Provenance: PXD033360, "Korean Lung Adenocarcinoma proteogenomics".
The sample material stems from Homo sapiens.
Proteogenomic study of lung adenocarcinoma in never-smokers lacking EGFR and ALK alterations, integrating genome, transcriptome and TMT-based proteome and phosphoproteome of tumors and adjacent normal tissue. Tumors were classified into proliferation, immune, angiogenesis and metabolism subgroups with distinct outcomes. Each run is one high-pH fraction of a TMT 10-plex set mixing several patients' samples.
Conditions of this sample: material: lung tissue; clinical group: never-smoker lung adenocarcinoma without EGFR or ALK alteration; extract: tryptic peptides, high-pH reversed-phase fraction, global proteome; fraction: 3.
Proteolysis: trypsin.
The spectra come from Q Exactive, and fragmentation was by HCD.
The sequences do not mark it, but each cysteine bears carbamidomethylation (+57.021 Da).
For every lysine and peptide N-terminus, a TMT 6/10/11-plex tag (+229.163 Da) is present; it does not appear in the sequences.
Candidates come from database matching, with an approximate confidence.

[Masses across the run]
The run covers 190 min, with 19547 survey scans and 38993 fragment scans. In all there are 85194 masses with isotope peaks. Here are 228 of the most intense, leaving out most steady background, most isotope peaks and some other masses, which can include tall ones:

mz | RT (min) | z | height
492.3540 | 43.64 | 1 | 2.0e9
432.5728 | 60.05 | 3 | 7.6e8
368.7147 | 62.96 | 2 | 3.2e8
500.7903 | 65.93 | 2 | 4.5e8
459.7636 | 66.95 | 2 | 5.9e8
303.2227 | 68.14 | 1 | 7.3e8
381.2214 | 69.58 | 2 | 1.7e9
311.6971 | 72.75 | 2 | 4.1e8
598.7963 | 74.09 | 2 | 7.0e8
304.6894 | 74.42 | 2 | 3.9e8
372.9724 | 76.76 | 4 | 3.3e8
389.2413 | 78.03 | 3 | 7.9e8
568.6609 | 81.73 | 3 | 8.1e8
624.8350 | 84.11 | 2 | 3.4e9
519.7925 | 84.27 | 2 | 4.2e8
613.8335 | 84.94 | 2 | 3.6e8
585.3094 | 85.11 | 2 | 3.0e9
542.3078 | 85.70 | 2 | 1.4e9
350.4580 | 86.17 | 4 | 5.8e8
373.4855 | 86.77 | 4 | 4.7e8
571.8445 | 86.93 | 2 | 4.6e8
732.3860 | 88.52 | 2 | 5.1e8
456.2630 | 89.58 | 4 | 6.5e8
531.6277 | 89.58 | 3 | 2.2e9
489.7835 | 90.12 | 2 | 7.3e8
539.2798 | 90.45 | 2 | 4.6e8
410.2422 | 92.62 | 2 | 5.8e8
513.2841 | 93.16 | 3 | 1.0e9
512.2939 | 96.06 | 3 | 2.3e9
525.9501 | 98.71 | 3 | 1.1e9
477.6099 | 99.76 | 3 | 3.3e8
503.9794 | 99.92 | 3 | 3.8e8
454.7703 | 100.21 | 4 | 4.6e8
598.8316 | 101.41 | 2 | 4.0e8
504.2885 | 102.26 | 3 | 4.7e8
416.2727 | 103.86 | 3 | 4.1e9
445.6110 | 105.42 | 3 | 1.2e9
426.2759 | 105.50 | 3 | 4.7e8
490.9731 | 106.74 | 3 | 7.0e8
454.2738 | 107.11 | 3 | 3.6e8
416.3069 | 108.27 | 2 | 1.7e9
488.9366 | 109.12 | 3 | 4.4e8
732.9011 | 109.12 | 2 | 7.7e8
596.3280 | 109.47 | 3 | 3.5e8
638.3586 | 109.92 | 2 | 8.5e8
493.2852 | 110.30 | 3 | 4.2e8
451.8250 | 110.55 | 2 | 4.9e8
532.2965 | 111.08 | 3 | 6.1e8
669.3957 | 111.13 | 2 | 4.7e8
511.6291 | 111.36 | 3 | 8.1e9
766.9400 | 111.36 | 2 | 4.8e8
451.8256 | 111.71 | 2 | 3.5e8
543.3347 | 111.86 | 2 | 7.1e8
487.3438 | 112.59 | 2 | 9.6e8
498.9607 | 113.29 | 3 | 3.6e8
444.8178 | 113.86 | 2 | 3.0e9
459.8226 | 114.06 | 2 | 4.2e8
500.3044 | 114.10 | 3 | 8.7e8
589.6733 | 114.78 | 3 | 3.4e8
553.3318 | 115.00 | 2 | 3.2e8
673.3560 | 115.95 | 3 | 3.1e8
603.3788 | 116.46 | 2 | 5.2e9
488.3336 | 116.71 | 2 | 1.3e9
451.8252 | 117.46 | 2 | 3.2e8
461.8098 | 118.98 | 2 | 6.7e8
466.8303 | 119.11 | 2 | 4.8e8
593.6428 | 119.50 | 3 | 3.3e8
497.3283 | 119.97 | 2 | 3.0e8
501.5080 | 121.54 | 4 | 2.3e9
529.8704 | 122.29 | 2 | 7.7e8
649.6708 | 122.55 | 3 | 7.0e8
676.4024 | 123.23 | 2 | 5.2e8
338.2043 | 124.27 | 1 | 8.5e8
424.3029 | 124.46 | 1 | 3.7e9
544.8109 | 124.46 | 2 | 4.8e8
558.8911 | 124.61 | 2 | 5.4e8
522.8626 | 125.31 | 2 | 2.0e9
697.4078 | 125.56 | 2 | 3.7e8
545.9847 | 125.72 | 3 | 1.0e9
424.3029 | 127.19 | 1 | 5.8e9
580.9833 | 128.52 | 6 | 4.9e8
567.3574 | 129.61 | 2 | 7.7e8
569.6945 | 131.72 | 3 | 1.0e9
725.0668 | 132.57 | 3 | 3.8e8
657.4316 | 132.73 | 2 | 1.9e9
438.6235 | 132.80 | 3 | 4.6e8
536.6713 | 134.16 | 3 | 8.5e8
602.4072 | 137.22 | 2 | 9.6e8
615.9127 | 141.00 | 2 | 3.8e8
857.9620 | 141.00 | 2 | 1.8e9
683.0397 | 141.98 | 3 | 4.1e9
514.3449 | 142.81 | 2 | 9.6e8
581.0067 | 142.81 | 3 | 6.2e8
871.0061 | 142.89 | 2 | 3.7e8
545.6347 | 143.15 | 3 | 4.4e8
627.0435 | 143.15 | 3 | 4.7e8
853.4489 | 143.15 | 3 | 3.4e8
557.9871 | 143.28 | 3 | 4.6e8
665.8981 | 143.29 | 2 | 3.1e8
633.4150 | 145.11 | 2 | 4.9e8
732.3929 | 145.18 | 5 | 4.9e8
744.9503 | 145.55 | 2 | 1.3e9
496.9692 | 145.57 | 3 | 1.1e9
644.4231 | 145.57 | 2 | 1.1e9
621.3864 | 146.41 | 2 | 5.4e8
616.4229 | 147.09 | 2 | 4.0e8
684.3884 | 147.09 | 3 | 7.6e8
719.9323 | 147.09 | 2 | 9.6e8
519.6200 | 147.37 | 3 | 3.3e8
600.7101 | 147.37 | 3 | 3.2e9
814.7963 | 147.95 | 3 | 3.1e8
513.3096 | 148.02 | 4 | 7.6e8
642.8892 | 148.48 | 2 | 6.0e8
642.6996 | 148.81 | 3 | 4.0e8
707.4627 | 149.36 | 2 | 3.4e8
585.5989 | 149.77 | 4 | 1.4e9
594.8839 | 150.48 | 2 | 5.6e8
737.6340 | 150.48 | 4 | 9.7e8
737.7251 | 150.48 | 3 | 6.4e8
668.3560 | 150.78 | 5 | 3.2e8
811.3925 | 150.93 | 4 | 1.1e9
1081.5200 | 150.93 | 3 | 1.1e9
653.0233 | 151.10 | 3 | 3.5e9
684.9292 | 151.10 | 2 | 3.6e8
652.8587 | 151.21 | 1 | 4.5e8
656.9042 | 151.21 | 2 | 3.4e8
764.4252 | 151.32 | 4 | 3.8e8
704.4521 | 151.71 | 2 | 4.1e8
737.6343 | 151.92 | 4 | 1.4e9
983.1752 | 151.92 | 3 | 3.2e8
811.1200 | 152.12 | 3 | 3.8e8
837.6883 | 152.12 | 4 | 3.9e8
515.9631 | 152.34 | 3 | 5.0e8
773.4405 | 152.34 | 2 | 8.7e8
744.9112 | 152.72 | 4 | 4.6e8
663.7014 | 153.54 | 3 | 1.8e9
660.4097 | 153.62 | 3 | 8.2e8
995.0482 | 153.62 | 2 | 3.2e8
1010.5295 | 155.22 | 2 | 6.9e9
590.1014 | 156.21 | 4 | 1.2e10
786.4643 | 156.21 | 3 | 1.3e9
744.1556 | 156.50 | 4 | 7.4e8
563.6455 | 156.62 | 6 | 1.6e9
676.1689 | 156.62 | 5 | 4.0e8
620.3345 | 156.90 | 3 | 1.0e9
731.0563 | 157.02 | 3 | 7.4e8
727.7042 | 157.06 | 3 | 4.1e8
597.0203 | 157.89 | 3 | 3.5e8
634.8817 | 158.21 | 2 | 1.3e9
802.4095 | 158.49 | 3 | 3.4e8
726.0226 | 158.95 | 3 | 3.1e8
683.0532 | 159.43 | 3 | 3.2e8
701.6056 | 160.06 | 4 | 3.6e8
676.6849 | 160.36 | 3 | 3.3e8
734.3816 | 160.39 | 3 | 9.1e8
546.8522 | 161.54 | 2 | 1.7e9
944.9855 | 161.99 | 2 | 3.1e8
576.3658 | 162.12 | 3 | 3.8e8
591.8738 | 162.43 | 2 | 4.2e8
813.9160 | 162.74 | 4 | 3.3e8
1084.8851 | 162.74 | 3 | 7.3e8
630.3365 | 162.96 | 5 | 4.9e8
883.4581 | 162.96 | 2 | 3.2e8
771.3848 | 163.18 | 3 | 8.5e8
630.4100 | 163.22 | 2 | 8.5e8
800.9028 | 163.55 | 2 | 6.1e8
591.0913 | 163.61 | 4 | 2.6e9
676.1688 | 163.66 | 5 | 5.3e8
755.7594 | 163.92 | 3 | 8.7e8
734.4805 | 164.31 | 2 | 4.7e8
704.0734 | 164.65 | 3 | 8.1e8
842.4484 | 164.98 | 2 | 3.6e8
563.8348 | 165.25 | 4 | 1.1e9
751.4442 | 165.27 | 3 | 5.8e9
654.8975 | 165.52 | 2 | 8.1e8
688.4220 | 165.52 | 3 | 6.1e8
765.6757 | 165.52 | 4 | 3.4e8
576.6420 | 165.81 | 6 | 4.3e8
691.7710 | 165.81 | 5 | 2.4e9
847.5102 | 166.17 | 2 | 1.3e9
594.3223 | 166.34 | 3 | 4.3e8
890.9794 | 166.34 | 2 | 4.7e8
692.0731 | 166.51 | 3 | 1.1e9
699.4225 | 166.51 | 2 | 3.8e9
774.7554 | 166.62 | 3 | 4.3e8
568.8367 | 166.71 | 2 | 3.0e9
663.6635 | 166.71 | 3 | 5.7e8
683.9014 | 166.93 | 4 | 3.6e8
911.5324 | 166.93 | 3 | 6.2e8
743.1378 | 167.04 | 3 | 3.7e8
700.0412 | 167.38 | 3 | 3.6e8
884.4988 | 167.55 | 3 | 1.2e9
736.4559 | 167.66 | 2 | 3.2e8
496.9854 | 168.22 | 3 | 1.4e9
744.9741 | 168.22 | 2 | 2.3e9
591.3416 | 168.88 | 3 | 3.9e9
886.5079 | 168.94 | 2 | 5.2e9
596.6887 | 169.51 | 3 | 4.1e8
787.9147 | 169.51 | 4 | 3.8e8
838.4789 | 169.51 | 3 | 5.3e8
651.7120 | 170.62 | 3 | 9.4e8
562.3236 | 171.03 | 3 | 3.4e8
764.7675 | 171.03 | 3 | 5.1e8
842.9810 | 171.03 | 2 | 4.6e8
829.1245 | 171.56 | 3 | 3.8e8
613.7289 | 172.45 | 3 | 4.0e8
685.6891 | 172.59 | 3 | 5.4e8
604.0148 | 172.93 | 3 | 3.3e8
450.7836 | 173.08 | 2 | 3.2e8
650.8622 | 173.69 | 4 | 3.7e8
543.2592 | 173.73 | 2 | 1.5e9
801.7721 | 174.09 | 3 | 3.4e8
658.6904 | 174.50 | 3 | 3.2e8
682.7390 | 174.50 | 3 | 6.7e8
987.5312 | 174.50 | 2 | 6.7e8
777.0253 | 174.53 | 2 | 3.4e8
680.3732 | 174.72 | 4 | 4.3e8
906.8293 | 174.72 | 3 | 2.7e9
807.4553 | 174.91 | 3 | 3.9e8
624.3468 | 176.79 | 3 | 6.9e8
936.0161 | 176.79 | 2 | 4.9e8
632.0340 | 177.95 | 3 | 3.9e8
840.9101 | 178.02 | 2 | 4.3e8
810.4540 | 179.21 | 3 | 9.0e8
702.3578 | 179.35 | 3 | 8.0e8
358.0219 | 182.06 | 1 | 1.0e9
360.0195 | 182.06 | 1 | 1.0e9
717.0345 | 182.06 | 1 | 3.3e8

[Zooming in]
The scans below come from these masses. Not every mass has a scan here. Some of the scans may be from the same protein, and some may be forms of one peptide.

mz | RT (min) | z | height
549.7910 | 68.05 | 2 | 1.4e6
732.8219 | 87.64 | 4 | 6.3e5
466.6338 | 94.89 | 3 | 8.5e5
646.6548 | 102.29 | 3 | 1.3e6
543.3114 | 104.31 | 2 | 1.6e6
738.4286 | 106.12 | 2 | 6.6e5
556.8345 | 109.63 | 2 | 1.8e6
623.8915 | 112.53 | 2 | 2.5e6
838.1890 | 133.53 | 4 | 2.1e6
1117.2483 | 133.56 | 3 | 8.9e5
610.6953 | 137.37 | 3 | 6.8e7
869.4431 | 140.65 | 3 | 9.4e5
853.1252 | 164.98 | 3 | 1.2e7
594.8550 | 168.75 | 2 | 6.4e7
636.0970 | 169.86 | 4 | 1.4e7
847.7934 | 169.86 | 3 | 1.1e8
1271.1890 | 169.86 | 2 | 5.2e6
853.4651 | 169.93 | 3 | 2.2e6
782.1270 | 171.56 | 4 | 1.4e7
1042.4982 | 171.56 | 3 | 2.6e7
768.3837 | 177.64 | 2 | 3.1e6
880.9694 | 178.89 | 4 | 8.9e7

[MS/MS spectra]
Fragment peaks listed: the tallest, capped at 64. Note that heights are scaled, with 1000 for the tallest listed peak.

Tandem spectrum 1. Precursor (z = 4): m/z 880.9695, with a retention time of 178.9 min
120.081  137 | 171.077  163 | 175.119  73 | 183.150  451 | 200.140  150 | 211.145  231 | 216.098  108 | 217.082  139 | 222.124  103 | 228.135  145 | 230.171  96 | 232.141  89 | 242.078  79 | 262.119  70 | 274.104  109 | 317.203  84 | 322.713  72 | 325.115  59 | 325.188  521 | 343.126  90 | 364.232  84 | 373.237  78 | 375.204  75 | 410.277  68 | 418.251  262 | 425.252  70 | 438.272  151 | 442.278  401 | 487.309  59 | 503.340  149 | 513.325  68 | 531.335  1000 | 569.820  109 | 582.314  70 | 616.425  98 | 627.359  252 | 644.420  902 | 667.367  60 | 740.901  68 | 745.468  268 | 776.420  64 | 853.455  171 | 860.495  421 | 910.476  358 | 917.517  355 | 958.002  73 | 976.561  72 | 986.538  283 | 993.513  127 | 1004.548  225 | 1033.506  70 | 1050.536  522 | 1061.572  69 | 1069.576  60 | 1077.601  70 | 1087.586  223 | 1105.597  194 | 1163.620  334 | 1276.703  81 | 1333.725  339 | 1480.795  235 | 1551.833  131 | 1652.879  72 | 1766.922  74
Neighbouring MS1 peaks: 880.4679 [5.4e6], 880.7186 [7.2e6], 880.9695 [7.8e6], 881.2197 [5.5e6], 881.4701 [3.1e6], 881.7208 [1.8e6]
Peak labels: y1 +R = 175.119; y2 +G = 232.141; y4 +PL = 442.278; y6 +GQ = 627.359; y8 +PE = 853.455; y9 +G = 910.476; b1 +S = 317.203; b2 +T = 418.251; b3 +L = 531.335; b4 +I = 644.420; b5 +T = 745.468; b6 +D = 860.495; b7 +G = 917.517; b8 +S = 1004.548; b9 +T = 1105.597; y4-NH3 = 425.252; y10-CH4SO = 993.513; y11-CH4SO = 1050.536; y12-CH4SO = 1163.620; y13-CH4SO = 1276.703; y14-CH4SO = 1333.725; y15-CH4SO = 1480.795; y16-CH4SO = 1551.833; y17-CH4SO = 1652.879; y18-CH4SO = 1766.922; b3-H2O = 513.325; b8-H2O = 986.538; b9-H2O = 1087.586; a3 = 503.340; a4 = 616.425; a9 = 1077.601; internal PI-CO = 183.150; internal IN-CO = 200.140; internal PI = 211.145; internal NT = 216.098; internal TD = 217.082; internal IN = 228.135; internal FN = 262.119; internal TDG = 274.104; internal PIN = 325.188; internal NLF = 375.204; internal PINL = 438.272; imm. F = 120.081; tag ion = 230.171
Peptide: STLITDGSTPINLFNTAFGLLGM(ox)GPEGQPLGR as its M+1 isotope
P(correct): 0.80
Other candidates: -
Source protein: Major vault protein (MVP, Q14764), if the peptide is right

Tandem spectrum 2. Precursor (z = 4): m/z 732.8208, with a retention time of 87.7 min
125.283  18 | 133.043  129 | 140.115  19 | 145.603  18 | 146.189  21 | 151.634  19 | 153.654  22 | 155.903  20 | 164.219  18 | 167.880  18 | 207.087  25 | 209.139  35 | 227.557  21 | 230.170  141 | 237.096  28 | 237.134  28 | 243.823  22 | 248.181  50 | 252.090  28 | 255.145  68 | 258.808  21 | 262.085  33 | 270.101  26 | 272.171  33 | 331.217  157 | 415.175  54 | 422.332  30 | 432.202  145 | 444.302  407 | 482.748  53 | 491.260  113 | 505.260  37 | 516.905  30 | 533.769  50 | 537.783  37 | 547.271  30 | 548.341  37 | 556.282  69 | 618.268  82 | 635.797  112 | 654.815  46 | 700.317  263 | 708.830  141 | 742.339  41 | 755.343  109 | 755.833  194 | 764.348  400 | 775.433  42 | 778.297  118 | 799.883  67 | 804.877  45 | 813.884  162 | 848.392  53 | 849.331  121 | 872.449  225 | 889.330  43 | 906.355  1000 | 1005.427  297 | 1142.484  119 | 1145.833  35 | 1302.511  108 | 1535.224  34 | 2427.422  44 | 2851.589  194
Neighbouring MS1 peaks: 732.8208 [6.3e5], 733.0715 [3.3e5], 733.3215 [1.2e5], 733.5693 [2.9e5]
Peak labels: y2 +PR = 272.171; y3 +C = 432.202; y5 +GE = 618.268; y6 +C = 778.297; y7 +A = 849.331; y8 +G = 906.355; y9 +V = 1005.427; y10 +H = 1142.484; y11 +C = 1302.511; b1 +T = 331.217; b2 +L = 444.302; b6 = 872.449; b7^2 +H = 505.260; b9^2 +TC = 635.797; b10^2 +E = 700.317; b11^2 +Q = 764.348; b12^2 +V = 813.884; y2-NH3 = 255.145; y3-NH3 = 415.175; y8-NH3 = 889.330; b8-NH3^2 = 547.271; b11-H2O^2 = 755.343; b11-NH3^2 = 755.833; b12-H2O^2 = 804.877; internal HV-CO = 209.139; internal HV = 237.134; internal TC = 262.085; imm. C(cam) = 133.043; tag ion = 230.170
Peptide: TLPCGNHTCEQVCHVGACGECPR
P(correct): 0.99
Other candidates: -
Source protein: NF-X1-type zinc finger protein NFXL1 (NFXL1, Q6ZNB6)

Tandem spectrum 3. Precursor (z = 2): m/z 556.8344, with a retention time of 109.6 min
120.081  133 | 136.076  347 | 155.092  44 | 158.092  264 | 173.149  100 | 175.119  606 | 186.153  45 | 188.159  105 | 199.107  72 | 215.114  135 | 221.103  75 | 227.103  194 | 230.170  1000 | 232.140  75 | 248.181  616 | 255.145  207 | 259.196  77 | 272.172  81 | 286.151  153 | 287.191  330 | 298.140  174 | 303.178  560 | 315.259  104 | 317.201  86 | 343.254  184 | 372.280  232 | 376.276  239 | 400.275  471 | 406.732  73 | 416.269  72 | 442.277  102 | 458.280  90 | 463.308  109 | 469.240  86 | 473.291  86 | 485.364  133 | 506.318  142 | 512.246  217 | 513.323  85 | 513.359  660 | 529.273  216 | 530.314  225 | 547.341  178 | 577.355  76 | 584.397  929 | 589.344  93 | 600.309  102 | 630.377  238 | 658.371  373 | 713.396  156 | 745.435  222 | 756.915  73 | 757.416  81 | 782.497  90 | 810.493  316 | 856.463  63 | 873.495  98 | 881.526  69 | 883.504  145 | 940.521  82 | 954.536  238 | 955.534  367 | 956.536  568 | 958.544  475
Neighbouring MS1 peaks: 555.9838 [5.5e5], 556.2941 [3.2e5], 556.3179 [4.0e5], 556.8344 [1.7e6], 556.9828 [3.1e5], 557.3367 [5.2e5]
Peak labels: y1 +R = 175.119; y2 +G = 232.140; y3 +A = 303.178; y5 +PE = 529.273; y6 +A = 600.309; y7 +L = 713.396; b1 +G = 287.191; b2 +L = 400.275; b3 +L = 513.359; b4 +A = 584.397; b6 +PE = 810.493; b7 +A = 881.526; y1-NH3 = 158.092; y2-NH3 = 215.114; y3-NH3 = 286.151; y5-NH3 = 512.246; a1 = 259.196; a2 = 372.280; a3 = 485.364; a6 = 782.497; internal PE-CO = 199.107; internal PE = 227.103; internal APE = 298.140; tag ion = 230.170
Peptide: GLLAPEAGR
P(correct): 0.99
Other candidates: -
Source protein: Protein bicaudal D homolog 2 (BICD2, Q8TD16)

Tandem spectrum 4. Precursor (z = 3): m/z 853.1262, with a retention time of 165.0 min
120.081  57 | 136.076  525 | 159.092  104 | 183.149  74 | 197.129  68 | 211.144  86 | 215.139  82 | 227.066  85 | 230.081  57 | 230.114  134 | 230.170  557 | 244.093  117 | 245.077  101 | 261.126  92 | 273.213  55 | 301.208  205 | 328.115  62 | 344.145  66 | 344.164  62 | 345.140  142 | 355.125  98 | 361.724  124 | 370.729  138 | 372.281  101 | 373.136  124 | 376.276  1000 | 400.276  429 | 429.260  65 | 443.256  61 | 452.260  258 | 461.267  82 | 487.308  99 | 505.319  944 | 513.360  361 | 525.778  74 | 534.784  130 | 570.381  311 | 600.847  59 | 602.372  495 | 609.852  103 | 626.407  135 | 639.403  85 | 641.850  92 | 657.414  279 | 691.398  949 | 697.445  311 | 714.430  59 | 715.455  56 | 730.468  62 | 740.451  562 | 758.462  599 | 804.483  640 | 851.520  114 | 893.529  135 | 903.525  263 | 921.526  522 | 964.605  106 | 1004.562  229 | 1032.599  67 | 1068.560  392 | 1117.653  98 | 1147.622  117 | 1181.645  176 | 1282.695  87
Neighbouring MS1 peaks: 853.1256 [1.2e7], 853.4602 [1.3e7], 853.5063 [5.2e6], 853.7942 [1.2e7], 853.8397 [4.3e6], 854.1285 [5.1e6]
Peak labels: y1 +K = 376.276; y2 +E = 505.319; y3 +W = 691.398; y4 +L = 804.483; y6 +EV = 1032.599; y7 +D = 1147.622; b1 +A = 301.208; b2 +V = 400.276; b3 +I = 513.360; b4 +G = 570.381; b5 +S = 657.414; b6 +T = 758.462; b7 +Y = 921.526; b8 +M(ox) = 1068.560; b9 +L = 1181.645; b10 +T = 1282.695; y2-H2O = 487.308; b5-H2O = 639.403; b6-H2O = 740.451; b8-CH4SO = 1004.562; b9-CH4SO = 1117.653; a1 = 273.213; a2 = 372.281; a6 = 730.468; a7 = 893.529; internal LT-H2O = 197.129; internal LT = 215.139; internal DE-H2O = 227.066; internal TQ = 230.114; internal QD = 244.093; internal DE = 245.077; internal M(ox)L = 261.126; internal DEV = 344.145; internal TQD = 345.140; internal QDE-H2O = 355.125; internal QDE = 373.136; imm. Y = 136.076; imm. W = 159.092; tag ion = 230.170
Peptide: AVIGSTYM(ox)LTQDEVLWEK
P(correct): 0.99
Other candidates: -
Source protein: Major vault protein (MVP, Q14764)

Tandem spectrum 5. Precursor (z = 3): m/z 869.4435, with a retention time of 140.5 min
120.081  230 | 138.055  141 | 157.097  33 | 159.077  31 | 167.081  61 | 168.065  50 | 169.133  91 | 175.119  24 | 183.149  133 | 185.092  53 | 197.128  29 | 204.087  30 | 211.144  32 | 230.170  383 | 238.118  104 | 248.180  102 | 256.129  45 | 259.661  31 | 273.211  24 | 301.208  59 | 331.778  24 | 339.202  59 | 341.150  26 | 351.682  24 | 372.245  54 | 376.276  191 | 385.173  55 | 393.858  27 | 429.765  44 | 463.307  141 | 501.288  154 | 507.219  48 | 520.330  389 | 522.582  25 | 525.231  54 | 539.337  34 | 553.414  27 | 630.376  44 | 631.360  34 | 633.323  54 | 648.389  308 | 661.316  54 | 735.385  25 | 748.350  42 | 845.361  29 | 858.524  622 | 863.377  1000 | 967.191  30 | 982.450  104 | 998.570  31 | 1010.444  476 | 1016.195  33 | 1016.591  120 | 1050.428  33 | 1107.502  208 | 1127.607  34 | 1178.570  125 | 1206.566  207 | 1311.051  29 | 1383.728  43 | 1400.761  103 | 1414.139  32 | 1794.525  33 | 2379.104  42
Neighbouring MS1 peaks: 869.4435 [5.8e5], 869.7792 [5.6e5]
Peak labels: y1 +K = 376.276; y2 +S = 463.307; y3 +G = 520.330; y4 +Q = 648.389; y6 +PI = 858.524; y6^2 = 429.765; y8 +GT = 1016.591; y12 = 1400.761; b1 +A = 301.208; b2 +A = 372.245; b3 +E = 501.288; b4 +C = 661.316; b5 +S = 748.350; b6 +D = 863.377; b7 +F = 1010.444; b8 +P = 1107.502; b9 +V = 1206.566; y4-H2O = 630.376; y4-NH3 = 631.360; y12-NH3 = 1383.728; b6-H2O = 845.361; a1 = 273.211; a4 = 633.323; a7 = 982.450; a9 = 1178.570; internal PS-CO = 157.097; internal SA = 159.077; internal PS-H2O = 167.081; internal PV-CO = 169.133; internal PI-CO = 183.149; internal PS = 185.092; internal PV = 197.128; internal PI = 211.144; internal PSA-H2O = 238.118; internal PSA = 256.129; internal PIQ = 339.202; internal PSAE = 385.173; imm. F = 120.081; tag ion = 230.170
Peptide: AAECSDFPVPSAEGTPIQGSK
P(correct): 0.99
Other candidates: -
Source protein: Isoform 2 of Dystonin (DST, Q03001-8)

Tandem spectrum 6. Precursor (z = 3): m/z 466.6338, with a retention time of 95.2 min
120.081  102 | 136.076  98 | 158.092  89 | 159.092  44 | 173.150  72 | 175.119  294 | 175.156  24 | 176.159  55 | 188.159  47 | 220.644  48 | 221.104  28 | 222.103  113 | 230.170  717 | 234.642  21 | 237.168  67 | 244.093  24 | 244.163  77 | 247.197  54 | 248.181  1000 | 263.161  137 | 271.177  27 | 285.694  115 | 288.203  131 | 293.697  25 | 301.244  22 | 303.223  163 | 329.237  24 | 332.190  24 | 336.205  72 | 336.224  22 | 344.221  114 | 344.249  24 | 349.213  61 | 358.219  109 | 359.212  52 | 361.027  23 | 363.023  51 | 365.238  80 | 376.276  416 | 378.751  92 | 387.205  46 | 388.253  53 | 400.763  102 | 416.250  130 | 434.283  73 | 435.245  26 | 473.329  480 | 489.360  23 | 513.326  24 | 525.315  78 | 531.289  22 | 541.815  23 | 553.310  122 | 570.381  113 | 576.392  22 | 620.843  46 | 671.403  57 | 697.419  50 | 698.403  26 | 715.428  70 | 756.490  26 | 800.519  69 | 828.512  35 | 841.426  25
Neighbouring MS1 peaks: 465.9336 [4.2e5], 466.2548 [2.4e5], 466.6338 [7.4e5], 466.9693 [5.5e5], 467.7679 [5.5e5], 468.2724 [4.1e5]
Peak labels: y1 +K = 376.276; y2 +P = 473.329; y2^2 = 237.168; y3 +P = 570.381; y3^2 = 285.694; b4 = 715.428; b4^2 = 358.219; b5 +I = 828.512; b4-H2O = 697.419; b4-NH3 = 698.403; b4-H2O^2 = 349.213; a5 = 800.519; tag ion = 230.170
Peptide: REVTIPPK
P(correct): 0.95
Other candidates: -
Source protein: Calpastatin (CAST, P20810)

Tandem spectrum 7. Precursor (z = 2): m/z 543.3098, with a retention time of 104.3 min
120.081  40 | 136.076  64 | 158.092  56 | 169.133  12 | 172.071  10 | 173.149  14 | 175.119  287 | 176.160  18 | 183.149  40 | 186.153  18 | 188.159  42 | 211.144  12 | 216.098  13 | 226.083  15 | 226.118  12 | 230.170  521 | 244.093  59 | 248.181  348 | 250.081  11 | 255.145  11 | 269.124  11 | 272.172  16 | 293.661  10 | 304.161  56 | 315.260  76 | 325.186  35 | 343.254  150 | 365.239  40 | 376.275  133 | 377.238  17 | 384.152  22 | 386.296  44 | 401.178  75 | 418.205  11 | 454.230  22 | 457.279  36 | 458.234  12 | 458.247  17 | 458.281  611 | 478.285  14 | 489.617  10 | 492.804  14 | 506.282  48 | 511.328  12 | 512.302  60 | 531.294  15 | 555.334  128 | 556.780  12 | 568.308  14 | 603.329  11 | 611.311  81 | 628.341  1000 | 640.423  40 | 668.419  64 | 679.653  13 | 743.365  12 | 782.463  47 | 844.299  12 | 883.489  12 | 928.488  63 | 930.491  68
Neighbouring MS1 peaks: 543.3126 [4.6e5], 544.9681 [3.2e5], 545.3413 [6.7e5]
Peak labels: y1 +R = 175.119; y2 +E = 304.161; y3 +N = 418.205; y4 +I = 531.294; y5 +P = 628.341; y6 +D = 743.365; b1 +I = 343.254; b2 +D = 458.281; b3 +P = 555.334; b4 +I = 668.419; b5 +N = 782.463; y1-NH3 = 158.092; y3-NH3 = 401.178; y5-NH3 = 611.311; a1 = 315.260; a4 = 640.423; internal PI-CO = 183.149; internal PI = 211.144; internal NE-CO = 216.098; internal NE-H2O = 226.083; internal NE = 244.093; internal PIN = 325.186; internal PINE = 454.230; tag ion = 230.170
Peptide: IDPINER
P(correct): 0.99
Other candidates: -
Source protein: Ataxin-3-like protein (ATXN3L, Q9H3M9) (or a close relative)

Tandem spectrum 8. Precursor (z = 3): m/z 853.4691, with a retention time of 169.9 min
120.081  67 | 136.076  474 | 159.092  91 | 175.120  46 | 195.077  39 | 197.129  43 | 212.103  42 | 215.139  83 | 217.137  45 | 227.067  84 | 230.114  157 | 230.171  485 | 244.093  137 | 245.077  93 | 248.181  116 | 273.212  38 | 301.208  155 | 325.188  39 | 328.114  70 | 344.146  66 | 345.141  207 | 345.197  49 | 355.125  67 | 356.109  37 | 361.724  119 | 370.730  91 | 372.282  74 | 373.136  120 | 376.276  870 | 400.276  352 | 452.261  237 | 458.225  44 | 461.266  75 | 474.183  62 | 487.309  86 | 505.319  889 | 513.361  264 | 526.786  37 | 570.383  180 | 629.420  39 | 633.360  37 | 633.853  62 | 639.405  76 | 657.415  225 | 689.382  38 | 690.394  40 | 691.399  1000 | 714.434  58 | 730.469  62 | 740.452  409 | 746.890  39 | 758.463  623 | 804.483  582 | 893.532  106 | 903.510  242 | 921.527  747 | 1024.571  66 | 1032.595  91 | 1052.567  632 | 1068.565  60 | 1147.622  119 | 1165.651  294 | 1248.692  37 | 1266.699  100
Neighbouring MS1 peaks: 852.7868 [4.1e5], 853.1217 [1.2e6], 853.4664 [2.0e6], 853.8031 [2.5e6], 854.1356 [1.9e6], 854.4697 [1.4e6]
Peak labels: y1 +K = 376.276; y2 +E = 505.319; y3 +W = 691.399; y4 +L = 804.483; y6 +EV = 1032.595; y7 +D = 1147.622; b1 +A = 301.208; b2 +V = 400.276; b3 +I = 513.361; b4 +G = 570.383; b5 +S = 657.415; b6 +T = 758.463; b7 +Y = 921.527; b8 +M(ox) = 1068.565; y2-H2O = 487.309; b5-H2O = 639.405; b6-H2O = 740.452; b7-H2O = 903.510; a1 = 273.212; a2 = 372.282; a5 = 629.420; a6 = 730.469; a7 = 893.532; internal LT-H2O = 197.129; internal TQ-H2O = 212.103; internal LT = 215.139; internal DE-H2O = 227.067; internal TQ = 230.114; internal QD = 244.093; internal DE = 245.077; internal DEV = 344.146; internal TQD = 345.141; internal QDE-H2O = 355.125; internal QDE = 373.136; internal LTQD = 458.225; internal TQDE = 474.183; imm. Y = 136.076; imm. W = 159.092; tag ion = 230.171
Peptide: AVIGSTYM(ox)LTQDEVLWEK as its M+1 isotope
P(correct): 0.85
Other candidates: -
Source protein: Major vault protein (MVP, Q14764)

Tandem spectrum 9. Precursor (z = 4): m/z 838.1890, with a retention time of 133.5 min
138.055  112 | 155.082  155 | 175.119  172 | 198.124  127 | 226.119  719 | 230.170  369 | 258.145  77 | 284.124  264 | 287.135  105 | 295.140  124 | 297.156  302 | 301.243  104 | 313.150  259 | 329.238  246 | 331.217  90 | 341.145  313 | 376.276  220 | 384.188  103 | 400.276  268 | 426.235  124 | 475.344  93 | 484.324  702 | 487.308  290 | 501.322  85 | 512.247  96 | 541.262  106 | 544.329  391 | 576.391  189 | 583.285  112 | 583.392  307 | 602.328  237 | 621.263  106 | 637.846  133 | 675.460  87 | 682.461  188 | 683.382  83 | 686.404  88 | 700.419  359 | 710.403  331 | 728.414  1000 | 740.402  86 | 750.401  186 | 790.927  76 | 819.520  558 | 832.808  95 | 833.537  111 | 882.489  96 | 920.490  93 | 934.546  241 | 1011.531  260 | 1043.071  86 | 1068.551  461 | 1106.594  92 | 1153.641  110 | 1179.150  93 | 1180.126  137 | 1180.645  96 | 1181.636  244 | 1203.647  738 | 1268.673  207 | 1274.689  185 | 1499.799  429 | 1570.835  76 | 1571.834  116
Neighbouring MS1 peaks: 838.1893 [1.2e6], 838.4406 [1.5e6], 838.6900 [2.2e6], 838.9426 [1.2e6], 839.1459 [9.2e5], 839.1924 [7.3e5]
Peak labels: y1 +R = 175.119; y4 +PVL = 484.324; y5 +V = 583.392; y6 +V = 682.461; y7 +H = 819.520; y8 +N(deam) = 934.546; y10 +GD = 1106.594; y11 +P = 1203.647; y11^2 = 602.328; y12 +A = 1274.689; y12^2 = 637.846; y14 +PQ = 1499.799; y14^2 = 750.401; y15 +A = 1570.835; b1 +V = 329.238; b2 +A = 400.276; b3 +S = 487.308; b4 +G = 544.329; b6 +PS = 728.414; b8 +PG = 882.489; b9 +E = 1011.531; b10 +G = 1068.551; b11 +I = 1181.636; b12 +S = 1268.673; b6-H2O = 710.403; a1 = 301.243; a6 = 700.419; a11 = 1153.641; internal GP = 155.082; internal PQ-CO = 198.124; internal PQ = 226.119; internal GIS = 258.145; internal PGE = 284.124; internal QSA = 287.135; internal SPQ-H2O = 295.140; internal QAP = 297.156; internal SPQ = 313.150; internal PGEG = 341.145; internal PQSA = 384.188; internal ISPQ = 426.235; internal PQSAQ = 512.247; internal PGEGIS = 541.262; internal PQSAQA = 583.285; internal PGDN(deam)HV = 621.263; tag ion = 230.170; y15 isotope = 1571.834
Peptide: VASGPSPGEGISPQSAQAPQAPGDN(deam)HVVPVLR
P(correct): 0.99
Other candidates: -
Source protein: Major vault protein (MVP, Q14764)

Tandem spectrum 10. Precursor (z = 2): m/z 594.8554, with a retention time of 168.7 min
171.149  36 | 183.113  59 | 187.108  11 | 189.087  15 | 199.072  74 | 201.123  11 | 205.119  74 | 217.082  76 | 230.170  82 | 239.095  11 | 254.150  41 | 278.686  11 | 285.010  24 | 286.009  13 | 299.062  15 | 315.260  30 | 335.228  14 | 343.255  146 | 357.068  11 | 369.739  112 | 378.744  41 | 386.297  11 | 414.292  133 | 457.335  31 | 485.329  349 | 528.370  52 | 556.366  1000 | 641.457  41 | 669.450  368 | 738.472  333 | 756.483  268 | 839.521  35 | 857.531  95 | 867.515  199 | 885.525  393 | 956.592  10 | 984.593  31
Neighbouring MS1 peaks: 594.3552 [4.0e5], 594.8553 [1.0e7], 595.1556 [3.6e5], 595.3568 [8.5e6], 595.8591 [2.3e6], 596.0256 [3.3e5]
Peak labels: y2 +VS = 205.119; b1 +L = 343.255; b2 +A = 414.292; b3 +A = 485.329; b4 +A = 556.366; b5 +I = 669.450; b6 +S = 756.483; b7 +E = 885.525; b8 +V = 984.593; y2-H2O = 187.108; b6-H2O = 738.472; b7-H2O = 867.515; a1 = 315.260; a2 = 386.297; a3 = 457.335; a4 = 528.370; a5 = 641.457; a7 = 857.531; internal IS-H2O = 183.113; internal SE-CO = 189.087; internal SE-H2O = 199.072; internal IS = 201.123; internal SE = 217.082; tag ion = 230.170
Peptide: LAAAISEVVS
P(correct): 0.99
Other candidates: -
Source protein: Calpastatin (CAST, P20810)

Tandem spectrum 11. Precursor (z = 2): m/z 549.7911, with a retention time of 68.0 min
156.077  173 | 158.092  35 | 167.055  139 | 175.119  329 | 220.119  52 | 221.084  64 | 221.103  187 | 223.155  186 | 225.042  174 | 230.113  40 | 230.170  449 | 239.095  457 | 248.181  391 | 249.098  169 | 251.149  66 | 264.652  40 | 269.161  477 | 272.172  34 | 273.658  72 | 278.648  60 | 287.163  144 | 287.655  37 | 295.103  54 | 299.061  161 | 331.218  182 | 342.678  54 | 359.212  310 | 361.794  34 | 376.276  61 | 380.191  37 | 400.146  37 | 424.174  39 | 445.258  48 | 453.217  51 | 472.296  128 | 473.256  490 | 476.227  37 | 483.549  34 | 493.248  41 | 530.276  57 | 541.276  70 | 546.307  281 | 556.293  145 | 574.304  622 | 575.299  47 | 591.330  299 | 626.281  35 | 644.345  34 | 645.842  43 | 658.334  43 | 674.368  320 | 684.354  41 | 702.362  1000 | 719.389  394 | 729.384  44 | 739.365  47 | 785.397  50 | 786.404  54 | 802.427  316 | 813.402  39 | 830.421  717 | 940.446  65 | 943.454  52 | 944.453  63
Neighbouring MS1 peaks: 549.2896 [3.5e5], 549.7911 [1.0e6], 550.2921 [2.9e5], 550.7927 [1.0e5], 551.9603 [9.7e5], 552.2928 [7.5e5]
Peak labels: y1 +R = 175.119; y5 = 626.281; y6 +L = 739.365; b1 +E = 359.212; b2 +L = 472.296; b4 +PC = 729.384; b5 +G = 786.404; y1-NH3 = 158.092; a1 = 331.218; tag ion = 230.170
Peptide: ELPCGHR as its M+1 isotope
P(correct): 0.60
Other candidates: -
Source protein: NF-X1-type zinc finger protein NFXL1 (NFXL1, Q6ZNB6), if the peptide is right

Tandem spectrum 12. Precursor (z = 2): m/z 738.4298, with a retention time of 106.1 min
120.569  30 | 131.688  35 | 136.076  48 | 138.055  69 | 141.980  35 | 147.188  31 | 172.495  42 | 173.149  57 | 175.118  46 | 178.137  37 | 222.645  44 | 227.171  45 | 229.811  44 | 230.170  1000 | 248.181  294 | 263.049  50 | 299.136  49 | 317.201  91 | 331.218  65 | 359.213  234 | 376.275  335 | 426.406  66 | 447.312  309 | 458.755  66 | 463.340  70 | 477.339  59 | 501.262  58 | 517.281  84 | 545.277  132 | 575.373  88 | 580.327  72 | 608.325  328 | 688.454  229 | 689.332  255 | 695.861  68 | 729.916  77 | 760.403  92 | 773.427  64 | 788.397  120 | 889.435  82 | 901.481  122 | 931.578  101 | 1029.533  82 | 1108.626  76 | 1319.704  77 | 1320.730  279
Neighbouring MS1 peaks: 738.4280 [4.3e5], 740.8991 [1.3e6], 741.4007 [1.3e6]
Peak labels: y1 +K = 376.275; y2 +A = 447.312; y3 +Q = 575.373; y4 +L = 688.454; y7 +GSV = 931.578; b1 +E = 359.213; b3 +GE = 545.277; b5 +GS = 689.332; b6 +V = 788.397; b7 +L = 901.481; b8 +Q = 1029.533; a1 = 331.218; a3 = 517.281; a6 = 760.403; parent-NH3^2 = 729.916; tag ion = 230.170
Peptide: EGEGSVLQAK
P(correct): 0.99
Other candidates: -
Source protein: Major vault protein (MVP, Q14764)

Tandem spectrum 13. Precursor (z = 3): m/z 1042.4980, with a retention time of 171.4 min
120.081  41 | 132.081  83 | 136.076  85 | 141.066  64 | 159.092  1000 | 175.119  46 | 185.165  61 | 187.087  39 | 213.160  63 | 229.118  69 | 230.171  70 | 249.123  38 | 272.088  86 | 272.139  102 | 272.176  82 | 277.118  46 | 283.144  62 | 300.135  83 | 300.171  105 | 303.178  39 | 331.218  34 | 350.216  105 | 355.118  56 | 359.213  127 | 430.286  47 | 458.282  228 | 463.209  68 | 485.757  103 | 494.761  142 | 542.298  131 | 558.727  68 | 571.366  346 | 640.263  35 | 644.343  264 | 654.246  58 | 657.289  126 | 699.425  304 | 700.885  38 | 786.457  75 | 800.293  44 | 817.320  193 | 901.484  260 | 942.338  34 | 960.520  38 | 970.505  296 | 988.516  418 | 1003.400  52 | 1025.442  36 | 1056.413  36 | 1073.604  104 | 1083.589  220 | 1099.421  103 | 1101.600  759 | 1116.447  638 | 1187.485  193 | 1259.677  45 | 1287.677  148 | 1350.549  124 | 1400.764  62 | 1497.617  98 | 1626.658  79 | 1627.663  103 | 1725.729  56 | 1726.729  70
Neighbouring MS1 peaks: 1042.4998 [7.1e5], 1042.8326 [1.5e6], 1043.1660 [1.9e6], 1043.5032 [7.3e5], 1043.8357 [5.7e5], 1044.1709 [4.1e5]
Peak labels: y1 +R = 175.119; y2 +Q = 303.178; y3 +C = 463.209; y5 +GH = 657.289; y6 +C = 817.320; y7 +W = 1003.400; y8 +P(ox) = 1116.447; y8^2 = 558.727; y9 +A = 1187.485; y10 +Y = 1350.549; y11 +F = 1497.617; y12 +E = 1626.658; y13 +V = 1725.729; b1 +E = 359.213; b2 +V = 458.282; b3 +I = 571.366; b4 +Q = 699.425; b5 +S = 786.457; b6 +D = 901.484; b7 +S = 988.516; b8 +L = 1101.600; b9 +W = 1287.677; b10 +L = 1400.764; y5-NH3 = 640.263; y6-NH3 = 800.293; y8-NH3 = 1099.421; b7-H2O = 970.505; b8-H2O = 1083.589; a1 = 331.218; a2 = 430.286; a7 = 960.520; a8 = 1073.604; a9 = 1259.677; internal VI-CO = 185.165; internal VI = 213.160; internal VE = 229.118; internal EF-CO = 249.123; internal P(ox)W-CO = 272.139; internal LW-CO = 272.176; internal EF = 277.118; internal P(ox)W = 300.135; internal LW = 300.171; internal CGH = 355.118; internal P(ox)WCGH = 654.246; imm. F = 120.081; imm. Y = 136.076; imm. W = 159.092; tag ion = 230.171; y12 isotope = 1627.663; y13 isotope = 1726.729
Peptide: EVIQSDSLWLVEFYAP(ox)WCGHCQR
P(correct): 0.90
Other candidates: -
Source protein: Protein disulfide-isomerase A6 (PDIA6, Q15084)

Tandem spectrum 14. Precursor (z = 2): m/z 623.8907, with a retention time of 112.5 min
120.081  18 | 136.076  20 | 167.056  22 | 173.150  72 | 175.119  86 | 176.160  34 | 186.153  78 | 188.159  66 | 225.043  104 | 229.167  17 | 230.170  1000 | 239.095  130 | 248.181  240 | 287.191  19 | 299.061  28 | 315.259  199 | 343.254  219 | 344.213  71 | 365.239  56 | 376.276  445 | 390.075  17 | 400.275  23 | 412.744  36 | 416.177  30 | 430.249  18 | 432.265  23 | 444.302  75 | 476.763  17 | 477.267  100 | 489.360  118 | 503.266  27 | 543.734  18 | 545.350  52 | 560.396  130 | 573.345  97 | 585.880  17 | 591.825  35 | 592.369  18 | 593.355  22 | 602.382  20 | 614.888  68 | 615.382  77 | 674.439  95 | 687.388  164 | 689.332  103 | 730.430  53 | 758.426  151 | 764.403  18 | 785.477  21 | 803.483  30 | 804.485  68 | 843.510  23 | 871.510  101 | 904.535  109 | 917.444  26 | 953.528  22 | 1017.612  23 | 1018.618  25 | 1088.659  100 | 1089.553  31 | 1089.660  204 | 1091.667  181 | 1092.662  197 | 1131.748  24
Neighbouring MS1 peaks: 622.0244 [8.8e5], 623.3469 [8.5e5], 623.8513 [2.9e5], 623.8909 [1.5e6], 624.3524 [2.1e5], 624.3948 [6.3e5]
Peak labels: y1 +K = 376.276; y2 +I = 489.360; y3 +A = 560.396; y4 +N = 674.439; y5 +E = 803.483; y6 +T = 904.535; b1 +L = 343.254; b2 +T = 444.302; b3 +E = 573.345; b4 +N = 687.388; b5 +A = 758.426; b6 +I = 871.510; y5-H2O = 785.477; a1 = 315.259; a3 = 545.350; a5 = 730.430; a6 = 843.510; parent-H2O^2 = 614.888; parent-NH3^2 = 615.382; internal TENA = 416.177; tag ion = 230.170
Peptide: LTENAIK
P(correct): 0.99
Other candidates: -
Source protein: Isoform 3 of Nesprin-1 (SYNE1, Q8NF91-3) (or a close relative)

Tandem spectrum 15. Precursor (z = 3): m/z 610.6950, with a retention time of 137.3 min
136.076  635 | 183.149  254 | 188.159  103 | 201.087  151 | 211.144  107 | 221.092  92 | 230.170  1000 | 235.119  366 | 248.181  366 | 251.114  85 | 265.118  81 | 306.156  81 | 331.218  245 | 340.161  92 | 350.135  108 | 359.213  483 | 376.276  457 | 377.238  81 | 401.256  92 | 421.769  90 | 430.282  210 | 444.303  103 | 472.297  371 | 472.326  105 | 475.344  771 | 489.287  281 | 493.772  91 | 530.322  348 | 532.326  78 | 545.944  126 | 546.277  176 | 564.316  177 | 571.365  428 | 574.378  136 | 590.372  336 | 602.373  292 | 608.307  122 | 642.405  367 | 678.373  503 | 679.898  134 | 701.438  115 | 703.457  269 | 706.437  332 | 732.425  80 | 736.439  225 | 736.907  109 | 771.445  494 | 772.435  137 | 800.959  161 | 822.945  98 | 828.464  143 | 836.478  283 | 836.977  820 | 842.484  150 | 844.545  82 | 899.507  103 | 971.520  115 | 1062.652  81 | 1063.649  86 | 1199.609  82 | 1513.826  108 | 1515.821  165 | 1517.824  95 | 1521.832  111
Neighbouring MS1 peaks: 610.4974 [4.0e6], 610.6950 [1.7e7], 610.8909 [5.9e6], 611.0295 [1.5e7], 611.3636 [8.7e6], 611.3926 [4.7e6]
Peak labels: y1 +K = 376.276; y2 +V = 475.344; y3 +D = 590.372; y4 +L = 703.457; y5^2 +R = 430.282; y7^2 +AE = 530.322; y10^2 +VAE = 679.898; y11^2 +I = 736.439; b1 +E = 359.213; b2 +I = 472.297; b3 +V = 571.365; b4 +A = 642.405; b5 +E = 771.445; b6 +A = 842.484; b7 +E = 971.520; b8^2 +R = 564.316; b10^2 +LD = 678.373; y5-NH3^2 = 421.769; a1 = 331.218; a2 = 444.303; internal AE = 201.087; tag ion = 230.170
Peptide: EIVAEAERLDVK
P(correct): 0.99
Other candidates: -
Source protein: Eukaryotic translation initiation factor 5 (EIF5, P55010)

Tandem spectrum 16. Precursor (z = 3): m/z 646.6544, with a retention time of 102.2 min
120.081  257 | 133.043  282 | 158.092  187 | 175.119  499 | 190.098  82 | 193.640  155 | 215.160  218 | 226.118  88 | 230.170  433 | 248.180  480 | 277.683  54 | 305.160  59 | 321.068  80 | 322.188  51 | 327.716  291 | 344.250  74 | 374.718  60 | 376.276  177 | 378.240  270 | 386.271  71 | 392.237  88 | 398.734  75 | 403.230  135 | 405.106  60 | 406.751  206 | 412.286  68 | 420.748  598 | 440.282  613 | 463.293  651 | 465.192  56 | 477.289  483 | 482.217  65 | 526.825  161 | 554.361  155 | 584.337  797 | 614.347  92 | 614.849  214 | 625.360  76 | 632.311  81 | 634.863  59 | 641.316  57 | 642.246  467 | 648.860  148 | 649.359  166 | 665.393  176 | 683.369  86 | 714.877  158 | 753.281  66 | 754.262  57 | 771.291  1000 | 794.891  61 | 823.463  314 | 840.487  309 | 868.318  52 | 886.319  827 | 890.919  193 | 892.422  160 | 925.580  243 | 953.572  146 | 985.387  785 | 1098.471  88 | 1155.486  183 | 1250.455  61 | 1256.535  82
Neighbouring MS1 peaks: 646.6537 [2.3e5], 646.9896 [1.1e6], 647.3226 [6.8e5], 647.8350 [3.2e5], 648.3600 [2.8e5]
Peak labels: y1 +R = 175.119; y2 +F = 322.188; y3 +C = 482.217; y4 +C = 642.246; y5 +E = 771.291; y6 +D = 886.319; y7 +V = 985.387; y8 +I = 1098.471; y9 +G = 1155.486; y10 +T = 1256.535; b1 +R = 386.271; b1^2 = 193.640; b3 +AP = 554.361; b3^2 = 277.683; b5^2 +QT = 392.237; b6 +G = 840.487; b6^2 = 420.748; b7 +I = 953.572; b7^2 = 477.289; b8^2 +V = 526.825; b9^2 +D = 584.337; b10^2 +E = 648.860; y1-NH3 = 158.092; y2-NH3 = 305.160; y3-NH3 = 465.192; y5-H2O = 753.281; y5-NH3 = 754.262; b2-NH3 = 440.282; b4-NH3 = 665.393; b6-NH3 = 823.463; a7 = 925.580; internal PQ = 226.118; internal CC = 321.068; internal DEC = 405.106; imm. F = 120.081; imm. C(cam) = 133.043; tag ion = 230.170; b10^2 isotope = 649.359
Peptide: RAPQTGIVDECCFR
P(correct): 0.99
Other candidates: -
Source protein: Insulin-like growth factor 1 (IGF1, P05019)

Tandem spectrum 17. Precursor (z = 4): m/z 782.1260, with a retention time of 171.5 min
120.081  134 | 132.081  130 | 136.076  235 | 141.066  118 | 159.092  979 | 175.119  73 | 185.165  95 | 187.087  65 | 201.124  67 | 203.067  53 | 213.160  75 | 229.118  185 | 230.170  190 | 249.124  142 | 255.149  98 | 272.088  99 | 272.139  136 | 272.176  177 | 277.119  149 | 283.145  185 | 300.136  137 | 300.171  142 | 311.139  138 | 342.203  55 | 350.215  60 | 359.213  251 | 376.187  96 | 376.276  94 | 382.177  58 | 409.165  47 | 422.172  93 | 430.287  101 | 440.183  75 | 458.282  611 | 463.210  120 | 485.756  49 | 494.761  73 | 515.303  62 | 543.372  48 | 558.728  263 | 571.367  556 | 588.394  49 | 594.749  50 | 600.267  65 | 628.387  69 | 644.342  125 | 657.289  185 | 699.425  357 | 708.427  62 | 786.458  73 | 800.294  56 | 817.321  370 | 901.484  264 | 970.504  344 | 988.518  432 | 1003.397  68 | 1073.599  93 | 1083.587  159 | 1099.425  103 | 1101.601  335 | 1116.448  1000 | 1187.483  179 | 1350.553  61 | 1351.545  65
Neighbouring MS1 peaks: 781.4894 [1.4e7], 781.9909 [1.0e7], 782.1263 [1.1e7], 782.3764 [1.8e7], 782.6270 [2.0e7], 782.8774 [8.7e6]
Same neutral mass as scan 13, at another charge and at about the same time. Shared peaks include scan 13's y3, y5, y6, y7, y8, y8^2, y9 and y10.
Peak labels: y1 +R = 175.119; y3 +CQ = 463.210; y4 +H = 600.267; y5 +G = 657.289; y6 +C = 817.321; y6^2 = 409.165; y7 +W = 1003.397; y8 +P(ox) = 1116.448; y8^2 = 558.728; y9 +A = 1187.483; y10 +Y = 1350.553; b1 +E = 359.213; b2 +V = 458.282; b3 +I = 571.367; b4 +Q = 699.425; b5 +S = 786.458; b6 +D = 901.484; b7 +S = 988.518; b8 +L = 1101.601; y6-NH3 = 800.294; y8-NH3 = 1099.425; b7-H2O = 970.504; b8-H2O = 1083.587; a2 = 430.287; a3 = 543.372; a8 = 1073.599; internal VI-CO = 185.165; internal SL = 201.124; internal SD = 203.067; internal VI = 213.160; internal VE = 229.118; internal EF-CO = 249.124; internal P(ox)W-CO = 272.139; internal LW-CO = 272.176; internal EF = 277.119; internal FY-CO = 283.145; internal P(ox)W = 300.136; internal LW = 300.171; internal FY = 311.139; internal LVE = 342.203; internal VEF = 376.187; internal FYA = 382.177; internal EFY-H2O = 422.172; internal EFY = 440.183; imm. F = 120.081; imm. Y = 136.076; imm. W = 159.092; tag ion = 230.170; y10 isotope = 1351.545
Peptide: EVIQSDSLWLVEFYAP(ox)WCGHCQR
P(correct): 0.85
Other candidates: -
Source protein: Protein disulfide-isomerase A6 (PDIA6, Q15084)

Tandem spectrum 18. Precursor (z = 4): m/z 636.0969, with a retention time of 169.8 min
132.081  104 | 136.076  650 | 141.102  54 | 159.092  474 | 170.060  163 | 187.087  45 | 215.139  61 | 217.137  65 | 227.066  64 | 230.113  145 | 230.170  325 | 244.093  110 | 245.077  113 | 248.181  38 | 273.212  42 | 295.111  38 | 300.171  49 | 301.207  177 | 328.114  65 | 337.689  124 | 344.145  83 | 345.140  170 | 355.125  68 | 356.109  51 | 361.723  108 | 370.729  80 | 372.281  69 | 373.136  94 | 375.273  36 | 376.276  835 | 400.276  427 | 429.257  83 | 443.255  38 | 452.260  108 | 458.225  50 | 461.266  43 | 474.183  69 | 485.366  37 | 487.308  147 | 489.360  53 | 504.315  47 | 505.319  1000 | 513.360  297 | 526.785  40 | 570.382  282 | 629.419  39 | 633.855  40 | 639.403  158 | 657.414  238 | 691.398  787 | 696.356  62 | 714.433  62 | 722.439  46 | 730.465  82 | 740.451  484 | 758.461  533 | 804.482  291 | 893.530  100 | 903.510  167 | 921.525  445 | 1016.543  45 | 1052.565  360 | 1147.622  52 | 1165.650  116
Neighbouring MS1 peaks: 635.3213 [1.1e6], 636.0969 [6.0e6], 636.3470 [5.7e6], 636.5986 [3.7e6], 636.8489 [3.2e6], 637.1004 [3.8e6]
Relative to scan 4, the neutral mass is about 16.00 Da lighter. The peaks in common include scan 4's b5, b6, b7, y1, y2, y3, y4 and y7. Moved by the same mass: that scan's b8 to 1052.565, b9 to 1165.650.
Peak labels: y1 +K = 376.276; y2 +E = 505.319; y3 +W = 691.398; y4 +L = 804.482; y7 +DEV = 1147.622; b1 +A = 301.207; b2 +V = 400.276; b3 +I = 513.360; b4 +G = 570.382; b5 +S = 657.414; b6 +T = 758.461; b7 +Y = 921.525; b8 +M = 1052.565; b9 +L = 1165.650; y2-H2O = 487.308; y3-NH3^2 = 337.689; b5-H2O = 639.403; b6-H2O = 740.451; b7-H2O = 903.510; a1 = 273.212; a2 = 372.281; a3 = 485.366; a5 = 629.419; a6 = 730.465; a7 = 893.530; internal LT = 215.139; internal DE-H2O = 227.066; internal TQ = 230.113; internal QD = 244.093; internal DE = 245.077; internal YM = 295.111; internal LW = 300.171; internal DEV = 344.145; internal TQD = 345.140; internal QDE-H2O = 355.125; internal QDE = 373.136; internal LTQD = 458.225; internal TQDE = 474.183; imm. Y = 136.076; imm. W = 159.092; tag ion = 230.170
Peptide: AVIGSTYMLTQDEVLWEK
P(correct): 0.99
Other candidates: -
Source protein: Major vault protein (MVP, Q14764)

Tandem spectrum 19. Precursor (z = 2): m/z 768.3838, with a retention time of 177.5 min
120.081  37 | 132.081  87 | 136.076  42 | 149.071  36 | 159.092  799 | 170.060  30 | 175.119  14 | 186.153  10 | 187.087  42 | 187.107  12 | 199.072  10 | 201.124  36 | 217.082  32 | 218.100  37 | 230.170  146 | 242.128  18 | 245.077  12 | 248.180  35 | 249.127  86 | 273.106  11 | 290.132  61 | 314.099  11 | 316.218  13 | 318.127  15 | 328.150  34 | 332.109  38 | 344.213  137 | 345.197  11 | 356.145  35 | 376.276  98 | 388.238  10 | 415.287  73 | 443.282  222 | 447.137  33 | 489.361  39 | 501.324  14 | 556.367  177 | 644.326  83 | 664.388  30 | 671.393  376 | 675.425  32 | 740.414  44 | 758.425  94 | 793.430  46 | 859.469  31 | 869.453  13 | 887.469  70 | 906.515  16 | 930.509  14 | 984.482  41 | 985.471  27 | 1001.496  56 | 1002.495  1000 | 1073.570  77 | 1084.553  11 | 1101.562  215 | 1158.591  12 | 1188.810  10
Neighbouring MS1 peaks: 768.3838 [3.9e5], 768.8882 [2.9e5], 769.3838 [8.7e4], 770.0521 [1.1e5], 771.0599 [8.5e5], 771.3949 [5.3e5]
Peak labels: y2 +MV = 249.127; b1 +N = 344.213; b2 +V = 443.282; b3 +L = 556.367; b4 +D = 671.393; b5 +S = 758.425; b6 +E = 887.469; b7 +D = 1002.495; b8 +V = 1101.562; b5-H2O = 740.414; b6-H2O = 869.453; b7-H2O = 984.482; b7-NH3 = 985.471; a1 = 316.218; a2 = 415.287; a6 = 859.469; a8 = 1073.570; internal SE-H2O = 199.072; internal SE = 217.082; internal ED = 245.077; internal WM-CO = 290.132; internal DSE-H2O = 314.099; internal WM = 318.127; internal DSE = 332.109; internal DSED = 447.137; imm. W = 159.092; tag ion = 230.170
Peptide: NVLDSEDVWMV
P(correct): 0.99
Other candidates: -
Source protein: Protein disulfide-isomerase A6 (PDIA6, Q15084)

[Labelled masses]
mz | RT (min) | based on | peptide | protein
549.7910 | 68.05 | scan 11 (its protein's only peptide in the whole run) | ELPCGHR as its M+1 isotope (uncertain) | NFXL1, if the peptide is right (rests on one peptide)
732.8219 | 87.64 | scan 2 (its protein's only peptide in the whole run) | TLPCGNHTCEQVCHVGACGECPR | NFXL1 (rests on one peptide)
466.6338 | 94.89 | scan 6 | REVTIPPK | CAST
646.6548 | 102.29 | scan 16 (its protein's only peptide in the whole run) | RAPQTGIVDECCFR | IGF1 (rests on one peptide)
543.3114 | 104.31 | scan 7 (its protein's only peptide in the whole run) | IDPINER | ATXN3L (or a close relative) (rests on one peptide)
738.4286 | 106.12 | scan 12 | EGEGSVLQAK | MVP
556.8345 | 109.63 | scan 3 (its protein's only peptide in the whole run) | GLLAPEAGR | BICD2 (rests on one peptide)
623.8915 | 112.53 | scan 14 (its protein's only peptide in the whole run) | LTENAIK | SYNE1 (or a close relative) (rests on one peptide)
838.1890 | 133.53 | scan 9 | VASGPSPGEGISPQSAQAPQAPGDN(deam)HVVPVLR | MVP
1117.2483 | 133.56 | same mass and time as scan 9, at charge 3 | VASGPSPGEGISPQSAQAPQAPGDN(deam)HVVPVLR | MVP
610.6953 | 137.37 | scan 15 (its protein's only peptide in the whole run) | EIVAEAERLDVK | EIF5 (rests on one peptide)
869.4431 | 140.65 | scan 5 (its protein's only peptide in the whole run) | AAECSDFPVPSAEGTPIQGSK | DST (rests on one peptide)
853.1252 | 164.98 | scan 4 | AVIGSTYM(ox)LTQDEVLWEK | MVP
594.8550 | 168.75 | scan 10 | LAAAISEVVS | CAST
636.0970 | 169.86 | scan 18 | AVIGSTYMLTQDEVLWEK | MVP
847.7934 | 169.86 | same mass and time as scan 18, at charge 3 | AVIGSTYMLTQDEVLWEK | MVP
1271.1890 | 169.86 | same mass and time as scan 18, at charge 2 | AVIGSTYMLTQDEVLWEK | MVP
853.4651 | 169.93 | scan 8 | AVIGSTYM(ox)LTQDEVLWEK as its M+1 isotope | MVP
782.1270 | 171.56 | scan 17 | EVIQSDSLWLVEFYAP(ox)WCGHCQR | PDIA6
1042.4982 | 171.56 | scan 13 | EVIQSDSLWLVEFYAP(ox)WCGHCQR | PDIA6
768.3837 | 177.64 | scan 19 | NVLDSEDVWMV | PDIA6
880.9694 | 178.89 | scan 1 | STLITDGSTPINLFNTAFGLLGM(ox)GPEGQPLGR as its M+1 isotope (uncertain) | MVP, if the peptide is right

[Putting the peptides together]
- Scans 4, 8, 9, 12 and 18: 3 peptides of Major vault protein (MVP, Q14764). These scans cover residues 400-417, 736-745 and 862-893 of its 893 residues. Scan 1 may belong here too.
- Scans 6 and 10: 2 peptides of Calpastatin (CAST, P20810). These scans cover residues 197-204 and 535-544 of its 708 residues.
- Scans 13, 17 and 19: 2 peptides of Protein disulfide-isomerase A6 (PDIA6, Q15084). These scans cover residues 38-60 and 173-183 of its 440 residues.